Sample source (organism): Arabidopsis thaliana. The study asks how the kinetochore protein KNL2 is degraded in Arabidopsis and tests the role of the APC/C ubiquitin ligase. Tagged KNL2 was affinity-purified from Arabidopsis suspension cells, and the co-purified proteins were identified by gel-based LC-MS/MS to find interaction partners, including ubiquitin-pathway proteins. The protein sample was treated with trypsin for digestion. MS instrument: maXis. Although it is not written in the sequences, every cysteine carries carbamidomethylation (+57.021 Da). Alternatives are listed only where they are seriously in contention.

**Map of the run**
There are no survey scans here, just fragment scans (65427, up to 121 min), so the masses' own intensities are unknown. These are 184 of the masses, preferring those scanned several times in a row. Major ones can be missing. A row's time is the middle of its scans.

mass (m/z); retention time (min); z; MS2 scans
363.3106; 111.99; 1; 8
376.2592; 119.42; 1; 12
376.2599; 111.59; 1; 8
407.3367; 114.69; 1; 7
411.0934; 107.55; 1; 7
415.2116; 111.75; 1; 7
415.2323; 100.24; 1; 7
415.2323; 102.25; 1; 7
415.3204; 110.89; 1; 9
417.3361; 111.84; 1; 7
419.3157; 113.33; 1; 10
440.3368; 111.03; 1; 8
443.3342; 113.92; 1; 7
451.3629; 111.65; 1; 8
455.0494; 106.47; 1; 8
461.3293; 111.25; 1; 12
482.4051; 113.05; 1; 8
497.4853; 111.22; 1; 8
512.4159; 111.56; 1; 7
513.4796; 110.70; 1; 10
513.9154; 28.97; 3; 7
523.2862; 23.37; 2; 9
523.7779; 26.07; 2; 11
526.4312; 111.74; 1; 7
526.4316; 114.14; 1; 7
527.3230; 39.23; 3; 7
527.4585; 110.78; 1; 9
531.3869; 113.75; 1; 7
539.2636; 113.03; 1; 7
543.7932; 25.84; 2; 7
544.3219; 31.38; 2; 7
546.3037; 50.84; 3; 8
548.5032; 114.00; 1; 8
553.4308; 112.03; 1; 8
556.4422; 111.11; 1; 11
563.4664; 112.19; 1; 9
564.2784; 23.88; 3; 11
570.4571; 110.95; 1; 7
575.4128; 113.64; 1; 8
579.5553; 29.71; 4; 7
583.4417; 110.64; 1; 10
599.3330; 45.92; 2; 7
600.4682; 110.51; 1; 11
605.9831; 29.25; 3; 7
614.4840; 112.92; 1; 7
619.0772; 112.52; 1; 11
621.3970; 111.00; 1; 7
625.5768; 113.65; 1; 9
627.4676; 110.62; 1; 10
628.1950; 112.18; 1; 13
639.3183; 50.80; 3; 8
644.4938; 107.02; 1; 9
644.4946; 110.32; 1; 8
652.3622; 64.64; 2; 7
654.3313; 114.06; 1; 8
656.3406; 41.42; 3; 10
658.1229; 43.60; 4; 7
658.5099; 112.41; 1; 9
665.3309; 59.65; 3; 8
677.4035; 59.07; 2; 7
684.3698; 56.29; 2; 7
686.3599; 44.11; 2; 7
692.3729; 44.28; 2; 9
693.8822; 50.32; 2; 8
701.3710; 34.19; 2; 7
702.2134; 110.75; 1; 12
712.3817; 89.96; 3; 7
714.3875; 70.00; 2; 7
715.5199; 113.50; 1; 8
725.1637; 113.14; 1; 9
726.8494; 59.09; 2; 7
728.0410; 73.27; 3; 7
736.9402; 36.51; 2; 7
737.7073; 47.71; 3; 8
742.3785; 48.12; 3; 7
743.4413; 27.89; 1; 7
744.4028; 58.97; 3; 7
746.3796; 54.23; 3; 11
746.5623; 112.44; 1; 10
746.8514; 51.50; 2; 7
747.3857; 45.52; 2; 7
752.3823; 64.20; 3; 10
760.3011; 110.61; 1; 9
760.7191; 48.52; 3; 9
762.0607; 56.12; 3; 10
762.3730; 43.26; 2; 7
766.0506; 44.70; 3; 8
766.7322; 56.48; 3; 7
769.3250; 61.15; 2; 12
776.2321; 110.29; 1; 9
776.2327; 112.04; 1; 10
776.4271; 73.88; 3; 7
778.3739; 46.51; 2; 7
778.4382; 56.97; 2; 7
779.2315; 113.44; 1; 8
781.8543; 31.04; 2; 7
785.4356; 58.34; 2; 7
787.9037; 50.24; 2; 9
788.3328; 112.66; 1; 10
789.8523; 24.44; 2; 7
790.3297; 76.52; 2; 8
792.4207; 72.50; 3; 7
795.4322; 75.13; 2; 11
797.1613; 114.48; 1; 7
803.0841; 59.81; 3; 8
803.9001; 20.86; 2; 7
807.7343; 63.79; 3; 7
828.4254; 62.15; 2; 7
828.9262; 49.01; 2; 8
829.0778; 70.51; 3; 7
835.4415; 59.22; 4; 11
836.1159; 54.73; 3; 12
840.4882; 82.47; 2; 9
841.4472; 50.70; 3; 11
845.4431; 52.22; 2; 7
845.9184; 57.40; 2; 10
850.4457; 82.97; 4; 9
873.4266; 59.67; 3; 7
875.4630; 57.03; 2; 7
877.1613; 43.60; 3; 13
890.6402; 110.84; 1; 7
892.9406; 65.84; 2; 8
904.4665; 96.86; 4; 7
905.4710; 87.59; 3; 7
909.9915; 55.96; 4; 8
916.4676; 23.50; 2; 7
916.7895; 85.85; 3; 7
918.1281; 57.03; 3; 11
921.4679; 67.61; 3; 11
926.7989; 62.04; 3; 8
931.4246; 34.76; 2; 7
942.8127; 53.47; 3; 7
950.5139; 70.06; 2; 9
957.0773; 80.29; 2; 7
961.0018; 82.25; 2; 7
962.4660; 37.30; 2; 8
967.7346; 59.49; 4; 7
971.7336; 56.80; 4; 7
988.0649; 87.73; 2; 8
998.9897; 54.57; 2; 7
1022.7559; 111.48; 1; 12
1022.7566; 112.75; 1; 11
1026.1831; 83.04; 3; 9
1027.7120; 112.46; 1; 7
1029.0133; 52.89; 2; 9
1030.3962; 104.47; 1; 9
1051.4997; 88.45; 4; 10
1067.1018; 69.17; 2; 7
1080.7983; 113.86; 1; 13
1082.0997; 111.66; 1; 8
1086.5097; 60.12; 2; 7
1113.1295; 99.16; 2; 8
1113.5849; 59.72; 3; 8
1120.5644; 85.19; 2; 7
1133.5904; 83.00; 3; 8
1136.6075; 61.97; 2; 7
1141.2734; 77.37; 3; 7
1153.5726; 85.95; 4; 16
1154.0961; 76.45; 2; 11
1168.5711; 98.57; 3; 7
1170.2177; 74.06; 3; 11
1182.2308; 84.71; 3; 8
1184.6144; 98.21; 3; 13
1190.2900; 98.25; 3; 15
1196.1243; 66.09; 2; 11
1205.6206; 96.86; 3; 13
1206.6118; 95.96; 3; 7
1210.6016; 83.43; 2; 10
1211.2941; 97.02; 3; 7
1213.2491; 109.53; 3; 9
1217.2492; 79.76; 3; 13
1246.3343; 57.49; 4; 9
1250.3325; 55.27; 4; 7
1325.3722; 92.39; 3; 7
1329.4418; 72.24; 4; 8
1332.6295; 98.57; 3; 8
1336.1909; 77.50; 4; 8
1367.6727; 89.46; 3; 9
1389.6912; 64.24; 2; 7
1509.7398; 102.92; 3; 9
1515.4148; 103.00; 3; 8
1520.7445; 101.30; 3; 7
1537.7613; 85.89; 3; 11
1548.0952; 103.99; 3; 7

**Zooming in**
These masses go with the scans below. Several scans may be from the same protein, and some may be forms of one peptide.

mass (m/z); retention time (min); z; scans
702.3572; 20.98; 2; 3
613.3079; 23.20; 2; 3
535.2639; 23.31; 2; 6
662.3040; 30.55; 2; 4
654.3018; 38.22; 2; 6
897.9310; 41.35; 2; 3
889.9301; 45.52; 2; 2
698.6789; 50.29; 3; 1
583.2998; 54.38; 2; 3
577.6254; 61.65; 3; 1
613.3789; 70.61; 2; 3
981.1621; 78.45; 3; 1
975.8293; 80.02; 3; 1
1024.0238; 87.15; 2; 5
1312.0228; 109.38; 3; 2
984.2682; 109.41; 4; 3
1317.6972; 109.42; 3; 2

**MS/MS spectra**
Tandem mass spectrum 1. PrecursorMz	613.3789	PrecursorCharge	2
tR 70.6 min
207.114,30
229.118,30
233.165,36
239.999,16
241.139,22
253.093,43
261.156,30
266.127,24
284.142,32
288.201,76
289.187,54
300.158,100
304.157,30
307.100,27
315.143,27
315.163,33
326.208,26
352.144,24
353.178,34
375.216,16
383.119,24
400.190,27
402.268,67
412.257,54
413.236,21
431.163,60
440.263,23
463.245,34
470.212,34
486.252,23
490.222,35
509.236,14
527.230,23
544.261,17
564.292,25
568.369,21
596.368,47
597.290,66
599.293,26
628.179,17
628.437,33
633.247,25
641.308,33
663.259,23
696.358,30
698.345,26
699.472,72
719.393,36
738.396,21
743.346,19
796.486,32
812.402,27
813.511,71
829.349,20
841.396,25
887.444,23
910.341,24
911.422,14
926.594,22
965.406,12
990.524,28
What it could be:
- DALLNALLLAAK	secure, 99%
Source protein: ARM repeat superfamily protein (At1g12930, F4HNZ9)
Interpreted peaks: y3 = 289.187, b3 = 300.158, y4 = 402.268, b4 = 413.236, y6 = 628.437, y7 = 699.472, y8-NH3 = 796.486, y8 = 813.511, y9 = 926.594

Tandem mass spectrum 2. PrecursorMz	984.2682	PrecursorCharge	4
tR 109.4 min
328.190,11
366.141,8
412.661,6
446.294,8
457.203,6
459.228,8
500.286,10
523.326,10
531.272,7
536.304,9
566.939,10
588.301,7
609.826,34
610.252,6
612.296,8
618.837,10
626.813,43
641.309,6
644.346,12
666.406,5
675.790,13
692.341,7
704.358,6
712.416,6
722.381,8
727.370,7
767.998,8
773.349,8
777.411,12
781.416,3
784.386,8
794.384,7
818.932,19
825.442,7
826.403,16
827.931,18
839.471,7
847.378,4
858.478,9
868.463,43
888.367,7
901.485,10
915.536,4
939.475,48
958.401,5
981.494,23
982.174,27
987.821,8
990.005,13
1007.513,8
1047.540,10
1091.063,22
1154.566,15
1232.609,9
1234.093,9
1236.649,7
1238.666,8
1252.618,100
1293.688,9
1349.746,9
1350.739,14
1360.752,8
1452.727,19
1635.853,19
What it could be:
- LPDSDIGQIPTVIFGTVSGMIGVIASLPQEQYAFLEK	probable, 90%
Source protein: DNA damage-binding protein 1b (DDB1B, O49552)
Interpreted peaks: y4 = 536.304, y10++ = 626.813, b6 = 641.309, y14++ = 818.932, b8 = 826.403, y15++ = 868.463, b9 = 939.475, y19++ = 1047.540, y20++ = 1091.063, b12 = 1236.649, y10 = 1252.618, b13 = 1349.746, y12 = 1452.727

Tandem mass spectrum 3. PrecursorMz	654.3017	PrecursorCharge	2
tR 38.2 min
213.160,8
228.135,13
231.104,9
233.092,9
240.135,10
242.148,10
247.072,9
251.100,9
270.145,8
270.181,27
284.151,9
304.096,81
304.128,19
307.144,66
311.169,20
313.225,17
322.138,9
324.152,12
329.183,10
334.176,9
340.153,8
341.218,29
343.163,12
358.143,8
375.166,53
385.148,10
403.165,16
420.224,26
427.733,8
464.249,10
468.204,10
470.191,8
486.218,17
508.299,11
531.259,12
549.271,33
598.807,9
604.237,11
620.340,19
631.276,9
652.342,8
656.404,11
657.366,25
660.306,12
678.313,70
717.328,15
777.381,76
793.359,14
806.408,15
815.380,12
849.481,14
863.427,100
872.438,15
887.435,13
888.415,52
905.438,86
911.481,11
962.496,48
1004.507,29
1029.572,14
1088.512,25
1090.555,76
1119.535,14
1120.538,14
What it could be:
- GMDVQVEELCK	secure, 99%
Source protein: DNA damage-binding protein 1b (DDB1B, O49552)
Interpreted peaks: internal-VQ = 228.135, b3 = 304.096, y2 = 307.144, internal-DVQ = 343.163, b4 = 403.165, y3 = 420.224, internal-QVEE = 486.218, y4-H2O = 531.259, y4 = 549.271, y5-H2O = 660.306, y5 = 678.313, y6 = 777.381, y7-H2O = 887.435, y7-NH3 = 888.415, y7 = 905.438, y8 = 1004.507, y9 = 1119.535, y9 M+1 = 1120.538

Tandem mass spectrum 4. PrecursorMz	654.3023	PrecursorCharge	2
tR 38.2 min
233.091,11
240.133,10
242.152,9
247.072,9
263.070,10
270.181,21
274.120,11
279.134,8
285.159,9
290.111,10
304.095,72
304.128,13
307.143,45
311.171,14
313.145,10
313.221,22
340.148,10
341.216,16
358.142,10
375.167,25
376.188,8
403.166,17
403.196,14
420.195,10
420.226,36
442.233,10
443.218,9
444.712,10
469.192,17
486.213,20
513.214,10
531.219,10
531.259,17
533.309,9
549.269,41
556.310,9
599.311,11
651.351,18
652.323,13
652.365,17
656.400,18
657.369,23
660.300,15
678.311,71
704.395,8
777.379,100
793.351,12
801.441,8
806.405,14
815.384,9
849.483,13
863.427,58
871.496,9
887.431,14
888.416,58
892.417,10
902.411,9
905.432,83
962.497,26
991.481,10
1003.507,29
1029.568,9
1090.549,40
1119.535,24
The same precursor as scan 3 and at about the same time. Recurring here: that scan's b4, y2, y3, y4, y5, y6, y7 and y9.
What it could be:
- GMDVQVEELCK	secure, 99%
Source protein: DNA damage-binding protein 1b (DDB1B, O49552)
Interpreted peaks: internal-MD = 247.072, internal-LC = 274.120, b3 = 304.095, y2 = 307.143, a4 = 375.167, b4 = 403.166, y3-NH3 = 403.196, y3 = 420.226, y7-NH3++ = 444.712, b5-H2O = 513.214, b5 = 531.219, y4-H2O = 531.259, y4 = 549.269, y5-H2O = 660.300, y5 = 678.311, y6 = 777.379, y7-H2O = 887.431, y7-NH3 = 888.416, y7 = 905.432, y9 = 1119.535

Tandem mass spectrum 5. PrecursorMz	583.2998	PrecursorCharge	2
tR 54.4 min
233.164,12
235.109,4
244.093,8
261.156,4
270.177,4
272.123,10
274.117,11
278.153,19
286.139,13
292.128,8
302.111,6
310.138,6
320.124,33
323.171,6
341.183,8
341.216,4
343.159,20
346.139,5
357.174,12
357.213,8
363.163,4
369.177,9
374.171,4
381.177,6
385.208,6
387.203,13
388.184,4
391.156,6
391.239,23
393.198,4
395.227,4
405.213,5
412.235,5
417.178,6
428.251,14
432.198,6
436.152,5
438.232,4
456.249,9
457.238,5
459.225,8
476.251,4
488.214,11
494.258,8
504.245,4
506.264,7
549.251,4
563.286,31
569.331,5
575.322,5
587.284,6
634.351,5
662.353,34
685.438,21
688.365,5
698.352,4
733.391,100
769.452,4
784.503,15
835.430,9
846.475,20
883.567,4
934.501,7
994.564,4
What it could be:
- GDFIAVGDLMK	secure, 99%
Source protein: DNA damage-binding protein 1b (DDB1B, O49552)
Interpreted peaks: internal-VGD = 272.123, y2 = 278.153, internal-GDL = 286.139, a3 = 292.128, b3-H2O = 302.111, b3 = 320.124, y6-NH3++ = 323.171, internal-IAVG = 341.216, internal-AVGD = 343.159, internal-VGDL = 385.208, y3 = 391.239, internal-GDLM = 417.178, a5 = 476.251, b5 = 504.245, y4 = 506.264, y5 = 563.286, y6 = 662.353, y7 = 733.391, y8 = 846.475

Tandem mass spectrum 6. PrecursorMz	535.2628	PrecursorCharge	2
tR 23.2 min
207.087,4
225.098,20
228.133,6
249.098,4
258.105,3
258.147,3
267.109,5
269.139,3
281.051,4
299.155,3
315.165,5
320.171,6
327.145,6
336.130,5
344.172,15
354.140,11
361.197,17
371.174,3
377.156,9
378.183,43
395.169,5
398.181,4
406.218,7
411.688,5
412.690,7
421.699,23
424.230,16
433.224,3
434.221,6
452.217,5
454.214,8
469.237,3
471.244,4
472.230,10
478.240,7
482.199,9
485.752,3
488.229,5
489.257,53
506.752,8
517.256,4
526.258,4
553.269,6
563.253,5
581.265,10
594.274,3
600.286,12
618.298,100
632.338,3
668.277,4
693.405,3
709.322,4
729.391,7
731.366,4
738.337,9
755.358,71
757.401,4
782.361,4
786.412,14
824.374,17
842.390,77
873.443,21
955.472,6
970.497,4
What it could be:
- GGLSHEQWR	secure, 99%
Source protein: DNA damage-binding protein 1b (DDB1B, O49552) (or a close relative)
Interpreted peaks: internal-SH-H2O = 207.087, internal-SH = 225.098, b3 = 228.133, internal-HE-H2O = 249.098, internal-EQ = 258.105, internal-HE = 267.109, b4 = 315.165, internal-SHE-H2O = 336.130, y2-NH3 = 344.172, internal-SHE = 354.140, y2 = 361.197, internal-HEQ-H2O = 377.156, y5++ = 378.183, internal-HEQ = 395.169, y6-H2O++ = 412.690, y6++ = 421.699, y7-H2O++ = 469.237, y3-H2O = 471.244, y3-NH3 = 472.230, y7++ = 478.240, internal-SHEQ = 482.199, y3 = 489.257, y8++ = 506.752, prec-H2O++ = 526.258, a6 = 553.269, b6-H2O = 563.253, b6 = 581.265, y4-H2O = 600.286, y4 = 618.298, b7 = 709.322, y5-NH3 = 738.337, y5 = 755.358, y6-H2O = 824.374, y6 = 842.390, y7 = 955.472

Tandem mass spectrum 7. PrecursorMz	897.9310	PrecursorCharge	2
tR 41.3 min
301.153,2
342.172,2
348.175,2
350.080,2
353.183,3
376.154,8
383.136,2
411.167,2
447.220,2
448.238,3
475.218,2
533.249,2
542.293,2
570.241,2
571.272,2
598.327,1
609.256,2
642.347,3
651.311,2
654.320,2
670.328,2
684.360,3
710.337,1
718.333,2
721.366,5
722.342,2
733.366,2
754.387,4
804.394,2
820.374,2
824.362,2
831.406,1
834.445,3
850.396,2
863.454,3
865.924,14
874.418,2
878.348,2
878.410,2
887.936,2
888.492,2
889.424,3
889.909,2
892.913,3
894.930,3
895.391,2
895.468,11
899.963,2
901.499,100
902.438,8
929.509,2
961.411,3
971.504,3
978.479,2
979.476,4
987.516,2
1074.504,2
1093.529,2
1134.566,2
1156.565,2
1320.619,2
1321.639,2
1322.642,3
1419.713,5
What it could be:
- M(+15.99)EVVGEYHIGEFVNR	probable, 90%
Source protein: DNA damage-binding protein 1b (DDB1B, O49552)
Interpreted peaks: b3 = 376.154, b4 = 475.218, y6 = 721.366, b7 = 824.362, y7 = 834.445, prec-CH4SO++ = 865.924, prec-NH3++ = 889.424, b8 = 961.411, y8 = 971.504, b9 = 1074.504, y9 = 1134.566, y11 = 1320.619, y12 = 1419.713

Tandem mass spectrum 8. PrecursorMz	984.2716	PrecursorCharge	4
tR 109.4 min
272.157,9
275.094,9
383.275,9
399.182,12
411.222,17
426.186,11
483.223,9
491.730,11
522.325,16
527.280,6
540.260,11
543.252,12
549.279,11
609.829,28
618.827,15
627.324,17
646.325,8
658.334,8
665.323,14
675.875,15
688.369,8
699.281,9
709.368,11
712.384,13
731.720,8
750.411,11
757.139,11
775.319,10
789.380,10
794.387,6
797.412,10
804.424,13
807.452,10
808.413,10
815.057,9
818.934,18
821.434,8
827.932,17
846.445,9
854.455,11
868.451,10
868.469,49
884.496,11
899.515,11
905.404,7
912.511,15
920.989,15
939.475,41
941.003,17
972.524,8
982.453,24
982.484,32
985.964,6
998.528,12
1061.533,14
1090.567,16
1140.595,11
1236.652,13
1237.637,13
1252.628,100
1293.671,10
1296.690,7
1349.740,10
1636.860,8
The same precursor as scan 2 and at about the same time. The peaks in common include that scan's b9, b12, b13, y10, y14++ and y15++.
What it could be:
- LPDSDIGQIPTVIFGTVSGMIGVIASLPQEQYAFLEK	uncertain, 60%
Source protein: DNA damage-binding protein 1b (DDB1B, O49552), if the peptide is right
Interpreted peaks: internal-PQEQ = 483.223, y14++ = 818.934, y15++ = 868.469, b9 = 939.475, y21++ = 1140.595, b12 = 1236.652, y10 = 1252.628, b13 = 1349.740, y14 = 1636.860

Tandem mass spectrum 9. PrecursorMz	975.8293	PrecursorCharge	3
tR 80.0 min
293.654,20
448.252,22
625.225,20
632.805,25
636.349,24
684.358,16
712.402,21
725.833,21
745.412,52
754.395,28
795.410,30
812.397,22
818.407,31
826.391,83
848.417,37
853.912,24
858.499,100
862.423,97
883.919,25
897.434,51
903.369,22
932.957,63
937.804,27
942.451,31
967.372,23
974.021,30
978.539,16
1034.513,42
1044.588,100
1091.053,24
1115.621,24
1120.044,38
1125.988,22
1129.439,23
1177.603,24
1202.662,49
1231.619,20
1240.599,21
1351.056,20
What it could be:
- VMQQIDEDHTLTQLASAWLNLAVGGSK	uncertain, 60%
Source protein: Coatomer subunit epsilon-1 (At1g30630, Q9SA78) (or a close relative), if the peptide is right
Interpreted peaks: y8 = 745.412, b7-H2O = 826.391, b15-NH3++ = 853.912, y9 = 858.499, b15++ = 862.423, b16-NH3++ = 897.434, b17-NH3++ = 932.957, b18++ = 1034.513, y10 = 1044.588, b19++ = 1091.053, y11 = 1115.621, y12 = 1202.662, b22-NH3++ = 1231.619

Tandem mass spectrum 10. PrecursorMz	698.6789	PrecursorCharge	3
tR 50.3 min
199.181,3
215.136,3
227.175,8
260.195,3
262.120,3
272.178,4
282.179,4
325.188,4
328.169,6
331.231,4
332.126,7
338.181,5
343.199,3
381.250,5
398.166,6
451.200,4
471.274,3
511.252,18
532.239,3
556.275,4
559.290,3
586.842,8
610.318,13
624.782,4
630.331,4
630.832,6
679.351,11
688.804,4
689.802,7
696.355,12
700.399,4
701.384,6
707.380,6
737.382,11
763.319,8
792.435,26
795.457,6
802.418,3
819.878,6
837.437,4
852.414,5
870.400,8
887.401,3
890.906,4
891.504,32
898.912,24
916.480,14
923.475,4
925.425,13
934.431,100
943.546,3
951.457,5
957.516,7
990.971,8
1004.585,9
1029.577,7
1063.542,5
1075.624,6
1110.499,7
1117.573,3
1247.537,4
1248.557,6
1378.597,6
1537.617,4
What it could be:
- LIAGTIFMHEEDYNEALK	secure, 99%
Source protein: Coatomer subunit epsilon-1 (At1g30630, Q9SA78)
Interpreted peaks: a2 = 199.181, b2 = 227.175, y2 = 260.195, y3 = 331.231, internal-IAGT = 343.199, y11++ = 689.802, y6 = 737.382, y13++ = 819.878, y7 = 852.414, y14++ = 870.400, y15++ = 898.912, y16-H2O++ = 925.425, y16++ = 934.431, y17++ = 990.971, y9 = 1110.499, y10 = 1247.537, y11 = 1378.597

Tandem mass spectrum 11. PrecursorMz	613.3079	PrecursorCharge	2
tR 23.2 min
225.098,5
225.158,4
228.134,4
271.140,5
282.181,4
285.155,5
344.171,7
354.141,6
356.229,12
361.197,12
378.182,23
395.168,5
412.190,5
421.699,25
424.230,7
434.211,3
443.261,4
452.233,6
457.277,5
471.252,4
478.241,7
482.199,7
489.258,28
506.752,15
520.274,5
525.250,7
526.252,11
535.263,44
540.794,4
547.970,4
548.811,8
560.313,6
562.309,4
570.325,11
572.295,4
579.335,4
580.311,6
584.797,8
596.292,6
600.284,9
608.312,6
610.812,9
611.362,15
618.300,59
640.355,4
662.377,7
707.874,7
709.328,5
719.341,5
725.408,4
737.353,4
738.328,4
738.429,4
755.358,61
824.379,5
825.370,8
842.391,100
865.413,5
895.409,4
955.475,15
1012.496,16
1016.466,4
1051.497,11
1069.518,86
Relative to scan 6, this peptide measures about 156.09 Da heavier. The peaks in common include that scan's y4, y5, y5++, y6, y6++, y7, y7++ and y8++. Shifted by that mass: that scan's b4 to 471.252 (b6 here), b6 to 737.353 (b8 here), b7 to 865.413 (b9 here).
What it could be:
- GVGGLSHEQWR	secure, 99%
Source protein: DNA damage-binding protein 1b (DDB1B, O49552) (or a close relative)
Interpreted peaks: internal-SH = 225.098, internal-GGL = 228.134, b4 = 271.140, y2-NH3 = 344.171, internal-SHE = 354.141, y2 = 361.197, y5++ = 378.182, internal-HEQ = 395.168, y6++ = 421.699, a6 = 443.261, b6 = 471.252, y7++ = 478.241, internal-SHEQ = 482.199, y3 = 489.258, y8++ = 506.752, b10++ = 526.252, y9++ = 535.263, y10++ = 584.797, y4-H2O = 600.284, b7 = 608.312, y4 = 618.300, b8-H2O = 719.341, b8 = 737.353, y5-NH3 = 738.328, y5 = 755.358, y6-H2O = 824.379, y6-NH3 = 825.370, y6 = 842.391, b9 = 865.413, y7 = 955.475, y8 = 1012.496, b10 = 1051.497, y9 = 1069.518

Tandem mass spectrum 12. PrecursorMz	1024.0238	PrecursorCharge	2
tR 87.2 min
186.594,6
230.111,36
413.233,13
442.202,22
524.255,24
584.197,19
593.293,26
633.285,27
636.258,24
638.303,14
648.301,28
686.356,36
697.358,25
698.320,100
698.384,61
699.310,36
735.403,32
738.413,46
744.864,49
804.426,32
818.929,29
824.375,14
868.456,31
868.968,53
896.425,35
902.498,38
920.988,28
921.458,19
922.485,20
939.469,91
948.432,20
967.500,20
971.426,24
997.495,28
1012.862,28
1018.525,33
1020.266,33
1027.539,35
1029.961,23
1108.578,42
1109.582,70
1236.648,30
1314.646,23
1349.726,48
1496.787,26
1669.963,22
Relative to scan 2, this peptide measures about 1887.01 Da lighter. Shared peaks include that scan's b9, b12 and b13.
What it could be:
- LPDSDIGQIPTVIFGTVSGM	uncertain, 50%
Source protein: DNA damage-binding protein 1b (DDB1B, O49552), if the peptide is right
Interpreted peaks: y7 = 698.320, b9-H2O = 921.458, b9 = 939.469, b10-H2O = 1018.525, y11 = 1108.578, b12 = 1236.648, b13 = 1349.726, b14 = 1496.787

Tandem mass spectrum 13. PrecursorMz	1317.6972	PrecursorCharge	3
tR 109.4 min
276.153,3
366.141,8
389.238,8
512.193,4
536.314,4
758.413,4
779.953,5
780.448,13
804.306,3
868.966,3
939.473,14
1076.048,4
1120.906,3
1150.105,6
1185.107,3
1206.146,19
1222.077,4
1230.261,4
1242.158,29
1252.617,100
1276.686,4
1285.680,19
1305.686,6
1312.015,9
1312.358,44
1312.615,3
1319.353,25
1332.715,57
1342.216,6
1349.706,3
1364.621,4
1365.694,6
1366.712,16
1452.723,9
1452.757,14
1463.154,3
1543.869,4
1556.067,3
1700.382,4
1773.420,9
What it could be:
- LPDSDIGQIPTVIFGTVSGM(+15.99)IGVIASLPQEQYAFLEK at M+1	uncertain, 60%
Source protein: DNA damage-binding protein 1b (DDB1B, O49552), if the peptide is right
Interpreted peaks: y2 = 276.153, y3 = 389.238, y4 = 536.314, b9 = 939.473, y10 = 1252.617, b13-NH3 = 1332.715, b13 = 1349.706, y11 = 1365.694, y12 = 1452.723

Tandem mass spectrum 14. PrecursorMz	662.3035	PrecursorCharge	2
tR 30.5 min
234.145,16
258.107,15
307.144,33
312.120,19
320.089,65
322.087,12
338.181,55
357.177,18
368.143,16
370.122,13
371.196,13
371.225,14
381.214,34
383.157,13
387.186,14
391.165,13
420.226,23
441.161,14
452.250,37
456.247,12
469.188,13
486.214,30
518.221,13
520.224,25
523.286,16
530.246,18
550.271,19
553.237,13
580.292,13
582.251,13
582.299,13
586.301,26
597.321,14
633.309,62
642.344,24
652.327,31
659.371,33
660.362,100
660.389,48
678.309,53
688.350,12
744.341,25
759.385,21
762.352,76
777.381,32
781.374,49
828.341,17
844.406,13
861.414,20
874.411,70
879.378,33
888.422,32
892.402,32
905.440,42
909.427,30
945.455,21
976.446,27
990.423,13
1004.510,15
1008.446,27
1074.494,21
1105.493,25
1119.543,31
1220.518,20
Relative to scan 4, this peptide measures about 16.00 Da heavier. Shared peaks include scan 4's y2, y3, y5, y6, y7 and y9. Shifted by that mass: that scan's b3 to 320.089.
What it could be:
- GM(+15.99)DVQVEELCK	probable, 90%
Source protein: DNA damage-binding protein 1b (DDB1B, O49552)
Interpreted peaks: y2 = 307.144, b3 = 320.089, internal-QVE = 357.177, y3 = 420.226, internal-VQVE = 456.247, y5 = 678.309, y6-H2O = 759.385, y6 = 777.381, y7-NH3 = 888.422, y7 = 905.440, y8 = 1004.510, y9 = 1119.543

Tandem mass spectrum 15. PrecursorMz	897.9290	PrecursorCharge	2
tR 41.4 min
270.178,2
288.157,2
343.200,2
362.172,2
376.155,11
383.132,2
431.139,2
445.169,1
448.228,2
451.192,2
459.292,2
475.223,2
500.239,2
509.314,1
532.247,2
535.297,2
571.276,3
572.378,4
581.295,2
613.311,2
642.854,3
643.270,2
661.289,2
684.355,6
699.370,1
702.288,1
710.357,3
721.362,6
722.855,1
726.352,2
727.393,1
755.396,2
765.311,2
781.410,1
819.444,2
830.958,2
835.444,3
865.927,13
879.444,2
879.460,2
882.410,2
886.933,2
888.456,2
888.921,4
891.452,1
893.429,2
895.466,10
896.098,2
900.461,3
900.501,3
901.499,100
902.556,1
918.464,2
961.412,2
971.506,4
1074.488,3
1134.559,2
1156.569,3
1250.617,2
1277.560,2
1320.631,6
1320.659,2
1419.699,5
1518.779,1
The same precursor as scan 7 and at about the same time. Recurring here: that scan's b4, b8, b9, y6, y8, y9, y11 and y12.
What it could be:
- M(+15.99)EVVGEYHIGEFVNR	secure, 99%
Source protein: DNA damage-binding protein 1b (DDB1B, O49552)
Interpreted peaks: b3 = 376.155, b4 = 475.223, b5 = 532.247, y4 = 535.297, b6-H2O = 643.270, b6 = 661.289, y12++ = 710.357, y6 = 721.362, prec-CH4SO++ = 865.927, prec-H2O++ = 888.921, b8 = 961.412, y8 = 971.506, b9 = 1074.488, y9 = 1134.559, y11 = 1320.631, y12 = 1419.699, y13 = 1518.779

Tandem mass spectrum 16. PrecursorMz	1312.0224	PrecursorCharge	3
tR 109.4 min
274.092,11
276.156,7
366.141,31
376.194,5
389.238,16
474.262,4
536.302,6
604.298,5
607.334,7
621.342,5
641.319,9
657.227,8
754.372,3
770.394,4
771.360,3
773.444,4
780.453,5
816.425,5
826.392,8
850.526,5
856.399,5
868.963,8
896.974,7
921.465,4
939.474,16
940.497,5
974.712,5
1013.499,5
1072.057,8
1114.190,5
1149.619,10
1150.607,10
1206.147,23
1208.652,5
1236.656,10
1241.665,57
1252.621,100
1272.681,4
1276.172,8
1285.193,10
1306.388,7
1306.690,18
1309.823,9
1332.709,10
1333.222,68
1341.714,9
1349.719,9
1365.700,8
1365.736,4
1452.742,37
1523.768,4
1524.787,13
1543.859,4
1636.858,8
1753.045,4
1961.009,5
Same neutral mass as scan 2, at another charge and at about the same time. Recurring here: scan 2's b6, b8, b9, b12, b13, y4, y10 and y12.
What it could be:
- LPDSDIGQIPTVIFGTVSGMIGVIASLPQEQYAFLEK	probable, 90%
Source protein: DNA damage-binding protein 1b (DDB1B, O49552)
Interpreted peaks: y2 = 276.156, y3 = 389.238, y4 = 536.302, y5 = 607.334, b6 = 641.319, y6 = 770.394, b8 = 826.392, y16++ = 896.974, b9-H2O = 921.465, b9 = 939.474, a12 = 1208.652, b12 = 1236.656, y10 = 1252.621, b13-NH3 = 1332.709, b13 = 1349.719, y11 = 1365.700, y12 = 1452.742, y13 = 1523.768, y14 = 1636.858

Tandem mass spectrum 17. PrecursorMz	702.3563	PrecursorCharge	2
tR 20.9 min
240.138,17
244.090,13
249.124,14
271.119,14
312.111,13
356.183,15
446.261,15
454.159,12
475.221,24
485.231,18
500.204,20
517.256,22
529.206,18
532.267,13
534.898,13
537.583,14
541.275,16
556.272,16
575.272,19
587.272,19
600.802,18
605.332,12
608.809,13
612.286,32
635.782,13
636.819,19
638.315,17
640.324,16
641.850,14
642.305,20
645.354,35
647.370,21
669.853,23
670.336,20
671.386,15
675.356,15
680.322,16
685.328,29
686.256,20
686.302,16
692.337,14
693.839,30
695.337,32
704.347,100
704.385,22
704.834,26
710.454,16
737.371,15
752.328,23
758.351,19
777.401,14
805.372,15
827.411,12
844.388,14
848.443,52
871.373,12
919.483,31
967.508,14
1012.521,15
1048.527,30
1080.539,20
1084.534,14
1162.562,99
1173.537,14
What it could be:
- IQNEASNLQSTAK	probable, 90%
Source protein: ARM repeat superfamily protein (At1g12930, F4HNZ9)
Interpreted peaks: b4 = 485.231, y5-NH3 = 517.256, b5 = 556.272, y12-H2O++ = 636.819, y6 = 647.370, prec-NH3++ = 693.839, y8 = 848.443, y9 = 919.483, y10 = 1048.527, y11 = 1162.562

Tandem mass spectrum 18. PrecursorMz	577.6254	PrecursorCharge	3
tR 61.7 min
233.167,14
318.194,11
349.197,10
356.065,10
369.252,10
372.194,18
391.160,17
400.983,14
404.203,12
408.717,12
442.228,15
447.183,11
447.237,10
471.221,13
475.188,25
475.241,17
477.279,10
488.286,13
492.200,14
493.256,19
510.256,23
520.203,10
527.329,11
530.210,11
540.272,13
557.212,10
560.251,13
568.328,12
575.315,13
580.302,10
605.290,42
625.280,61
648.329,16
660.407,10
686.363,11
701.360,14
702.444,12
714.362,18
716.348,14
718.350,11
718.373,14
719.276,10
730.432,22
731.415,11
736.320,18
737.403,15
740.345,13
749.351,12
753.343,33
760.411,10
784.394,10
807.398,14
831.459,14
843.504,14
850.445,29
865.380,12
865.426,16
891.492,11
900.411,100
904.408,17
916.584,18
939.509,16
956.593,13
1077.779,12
What it could be:
- IQEAYLIFQDFSEK	secure, 99%
Source protein: Coatomer subunit epsilon-1 (At1g30630, Q9SA78)
Interpreted peaks: internal-FQD = 391.160, b4 = 442.228, y4 = 510.256, b5 = 605.290, y5 = 625.280, b6 = 718.373, y6-NH3 = 736.320, y6 = 753.343, b7 = 831.459, y7 = 900.411

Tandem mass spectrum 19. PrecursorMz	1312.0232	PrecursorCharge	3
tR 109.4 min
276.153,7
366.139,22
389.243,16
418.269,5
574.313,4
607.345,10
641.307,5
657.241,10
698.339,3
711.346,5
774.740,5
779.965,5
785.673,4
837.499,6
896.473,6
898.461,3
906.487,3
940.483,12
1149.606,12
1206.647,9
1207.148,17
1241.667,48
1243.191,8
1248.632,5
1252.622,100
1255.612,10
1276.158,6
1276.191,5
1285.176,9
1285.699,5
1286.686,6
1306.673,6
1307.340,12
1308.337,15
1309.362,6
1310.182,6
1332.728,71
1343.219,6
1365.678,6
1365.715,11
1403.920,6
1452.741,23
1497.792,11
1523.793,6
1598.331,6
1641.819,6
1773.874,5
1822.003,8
Same precursor as scan 16 and at about the same time. The peaks in common include scan 16's b6, y2, y3, y5, y10, y11, y12 and y13.
What it could be:
- LPDSDIGQIPTVIFGTVSGMIGVIASLPQEQYAFLEK	probable, 90%
Source protein: DNA damage-binding protein 1b (DDB1B, O49552)
Interpreted peaks: y2 = 276.153, y3 = 389.243, y5 = 607.345, b6 = 641.307, b7 = 698.339, y7 = 898.461, y10 = 1252.622, b13-NH3 = 1332.728, y11 = 1365.715, y12 = 1452.741, y13 = 1523.793

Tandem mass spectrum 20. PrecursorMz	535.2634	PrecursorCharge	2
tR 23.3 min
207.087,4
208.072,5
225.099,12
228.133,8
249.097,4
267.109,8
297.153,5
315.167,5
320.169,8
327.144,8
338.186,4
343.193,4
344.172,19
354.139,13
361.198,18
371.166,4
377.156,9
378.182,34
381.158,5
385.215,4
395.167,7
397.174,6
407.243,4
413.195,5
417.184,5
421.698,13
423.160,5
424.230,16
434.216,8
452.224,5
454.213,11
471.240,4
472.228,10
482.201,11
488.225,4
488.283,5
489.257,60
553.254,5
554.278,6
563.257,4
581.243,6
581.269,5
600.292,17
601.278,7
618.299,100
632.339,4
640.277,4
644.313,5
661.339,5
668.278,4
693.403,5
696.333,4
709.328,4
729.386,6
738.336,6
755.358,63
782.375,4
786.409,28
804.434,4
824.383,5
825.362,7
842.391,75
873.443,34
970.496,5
The same precursor as scan 6 and at about the same time. The peaks in common include scan 6's b7, y2, y3, y4, y5, y5++, y6 and y6++.
What it could be:
- GGLSHEQWR	secure, 99%
Source protein: DNA damage-binding protein 1b (DDB1B, O49552) (or a close relative)
Interpreted peaks: internal-SH-H2O = 207.087, internal-SH = 225.099, b3 = 228.133, internal-HE-H2O = 249.097, internal-HE = 267.109, b4-H2O = 297.153, b4 = 315.167, y2-NH3 = 344.172, internal-SHE = 354.139, y2 = 361.198, internal-HEQ-H2O = 377.156, y5++ = 378.182, internal-HEQ = 395.167, y6++ = 421.698, a5 = 424.230, b5-H2O = 434.216, b5 = 452.224, y3-NH3 = 472.228, internal-SHEQ = 482.201, y3 = 489.257, b6-H2O = 563.257, internal-HEQW = 581.243, b6 = 581.269, y4-H2O = 600.292, y4-NH3 = 601.278, y4 = 618.299, b7 = 709.328, y5-NH3 = 738.336, y5 = 755.358, y6-H2O = 824.383, y6-NH3 = 825.362, y6 = 842.391

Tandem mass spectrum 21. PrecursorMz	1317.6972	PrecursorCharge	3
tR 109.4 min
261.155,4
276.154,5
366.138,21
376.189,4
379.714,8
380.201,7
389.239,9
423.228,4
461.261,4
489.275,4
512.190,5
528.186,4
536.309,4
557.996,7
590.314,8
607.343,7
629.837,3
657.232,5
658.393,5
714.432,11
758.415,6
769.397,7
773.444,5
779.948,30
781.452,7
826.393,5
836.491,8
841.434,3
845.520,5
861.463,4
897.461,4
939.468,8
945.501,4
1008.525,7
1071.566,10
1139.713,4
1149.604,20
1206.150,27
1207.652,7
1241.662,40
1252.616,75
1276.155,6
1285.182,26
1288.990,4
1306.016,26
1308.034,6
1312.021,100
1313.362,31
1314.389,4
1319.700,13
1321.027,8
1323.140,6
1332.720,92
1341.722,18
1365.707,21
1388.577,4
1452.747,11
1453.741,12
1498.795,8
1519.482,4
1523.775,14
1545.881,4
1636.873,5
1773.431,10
What it could be:
- LPDSDIGQIPTVIFGTVSGM(+15.99)IGVIASLPQEQYAFLEK at M+1	probable, 90%
Source protein: DNA damage-binding protein 1b (DDB1B, O49552)
Interpreted peaks: y2 = 276.154, y3 = 389.239, y4 = 536.309, y5-NH3 = 590.314, y5 = 607.343, b8 = 826.393, b9 = 939.468, y10 = 1252.616, b13-NH3 = 1332.720, y11 = 1365.707, y12 = 1452.747, y12 M+1 = 1453.741, y13 = 1523.775, y14 = 1636.873

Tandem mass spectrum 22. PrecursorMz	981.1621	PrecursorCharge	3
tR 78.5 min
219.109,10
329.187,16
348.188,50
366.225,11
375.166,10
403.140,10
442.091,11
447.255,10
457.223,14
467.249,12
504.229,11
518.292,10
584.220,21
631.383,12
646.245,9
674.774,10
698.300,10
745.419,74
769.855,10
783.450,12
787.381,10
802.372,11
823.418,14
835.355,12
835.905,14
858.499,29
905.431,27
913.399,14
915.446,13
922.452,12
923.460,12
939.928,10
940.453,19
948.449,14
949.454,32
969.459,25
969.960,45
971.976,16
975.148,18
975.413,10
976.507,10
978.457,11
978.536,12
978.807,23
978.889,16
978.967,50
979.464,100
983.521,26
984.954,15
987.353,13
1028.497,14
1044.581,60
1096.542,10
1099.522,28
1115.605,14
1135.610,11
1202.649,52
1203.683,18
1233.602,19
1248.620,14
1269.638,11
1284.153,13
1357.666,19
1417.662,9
What it could be:
- VM(+15.99)QQIDEDHTLTQLASAWLNLAVGGSK	probable, 90%
Source protein: Coatomer subunit epsilon-1 (At1g30630, Q9SA78) (or a close relative)
Interpreted peaks: y4 = 348.188, b3 = 375.166, y5 = 447.255, y6 = 518.292, y7 = 631.383, y8 = 745.419, b13-NH3++ = 769.855, y9 = 858.499, b16-NH3++ = 905.431, b17-H2O++ = 940.453, b17++ = 949.454, prec-H2O+++ = 975.148, b8 = 975.413, y10 = 1044.581, y11 = 1115.605, y12 = 1202.649, y24++ = 1284.153

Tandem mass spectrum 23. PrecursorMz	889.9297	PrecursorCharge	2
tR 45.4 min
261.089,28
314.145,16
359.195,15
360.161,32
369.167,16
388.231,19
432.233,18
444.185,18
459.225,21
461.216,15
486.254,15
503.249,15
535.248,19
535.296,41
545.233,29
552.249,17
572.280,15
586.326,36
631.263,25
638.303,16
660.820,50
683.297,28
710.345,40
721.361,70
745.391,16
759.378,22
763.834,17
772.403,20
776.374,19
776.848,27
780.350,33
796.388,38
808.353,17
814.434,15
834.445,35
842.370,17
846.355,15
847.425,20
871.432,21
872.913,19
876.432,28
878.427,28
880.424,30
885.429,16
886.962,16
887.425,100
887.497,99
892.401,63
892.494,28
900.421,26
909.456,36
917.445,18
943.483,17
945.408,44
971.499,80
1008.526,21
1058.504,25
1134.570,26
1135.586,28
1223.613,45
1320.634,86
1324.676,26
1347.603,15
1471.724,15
Relative to scan 15, this peptide measures about 16.00 Da lighter. The peaks in common include that scan's y4, y6, y8, y9, y11 and y12++. Moved by the same mass: scan 15's b3 to 360.161, b4 to 459.225, b8 to 945.408, b9 to 1058.504.
What it could be:
- MEVVGEYHIGEFVNR	secure, 99%
Source protein: DNA damage-binding protein 1b (DDB1B, O49552)
Interpreted peaks: b2 = 261.089, b3 = 360.161, y3 = 388.231, b4 = 459.225, y8++ = 486.254, y4 = 535.296, y11++ = 660.820, y12++ = 710.345, y6 = 721.361, b7 = 808.353, y7 = 834.445, b8 = 945.408, y8 = 971.499, b9 = 1058.504, y9 = 1134.570, y11 = 1320.634

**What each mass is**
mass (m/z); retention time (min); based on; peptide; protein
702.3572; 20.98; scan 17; IQNEASNLQSTAK; ARM repeat superfamily protein (F4HNZ9)
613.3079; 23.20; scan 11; GVGGLSHEQWR; DDB1B (or a close relative)
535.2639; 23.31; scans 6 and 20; GGLSHEQWR; DDB1B (or a close relative)
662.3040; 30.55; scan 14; GM(+15.99)DVQVEELCK; DDB1B
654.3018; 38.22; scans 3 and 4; GMDVQVEELCK; DDB1B
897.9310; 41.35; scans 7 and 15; M(+15.99)EVVGEYHIGEFVNR; DDB1B
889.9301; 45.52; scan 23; MEVVGEYHIGEFVNR; DDB1B
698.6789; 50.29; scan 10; LIAGTIFMHEEDYNEALK; At1g30630
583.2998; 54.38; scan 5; GDFIAVGDLMK; DDB1B
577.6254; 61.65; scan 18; IQEAYLIFQDFSEK; At1g30630
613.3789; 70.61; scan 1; DALLNALLLAAK; ARM repeat superfamily protein (F4HNZ9)
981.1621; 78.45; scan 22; VM(+15.99)QQIDEDHTLTQLASAWLNLAVGGSK; At1g30630 (or a close relative)
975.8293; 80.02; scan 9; VMQQIDEDHTLTQLASAWLNLAVGGSK (uncertain); At1g30630 (or a close relative), if the peptide is right
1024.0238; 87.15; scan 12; LPDSDIGQIPTVIFGTVSGM (uncertain); DDB1B, if the peptide is right
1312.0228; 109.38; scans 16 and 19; LPDSDIGQIPTVIFGTVSGMIGVIASLPQEQYAFLEK; DDB1B
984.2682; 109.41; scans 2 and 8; LPDSDIGQIPTVIFGTVSGMIGVIASLPQEQYAFLEK; DDB1B
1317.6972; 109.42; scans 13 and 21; LPDSDIGQIPTVIFGTVSGM(+15.99)IGVIASLPQEQYAFLEK at M+1; DDB1B

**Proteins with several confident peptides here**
- Scans 1 and 17: 2 peptides of ARM repeat superfamily protein (At1g12930, F4HNZ9). These scans cover residues 69-93 of its 1005 residues.
- Scans 2, 3, 4, 5, 6, 7, 11, 14, 15, 16, 19, 20, 21 and 23: 6 peptides of DNA damage-binding protein 1b (DDB1B, O49552). These scans cover residues 877-887, 951-965, 975-1011, 1022-1032 and 1069-1079 of its 1088 residues. 2 of the peptides could also come from a close relative. Scans 8, 12 and 13 may belong here too.
- Scans 10, 18 and 22: 3 peptides of Coatomer subunit epsilon-1 (At1g30630, Q9SA78). These scans cover residues 111-128 and 161-201 of its 292 residues. 1 of the peptides could also come from a close relative. Scan 9 may belong here too.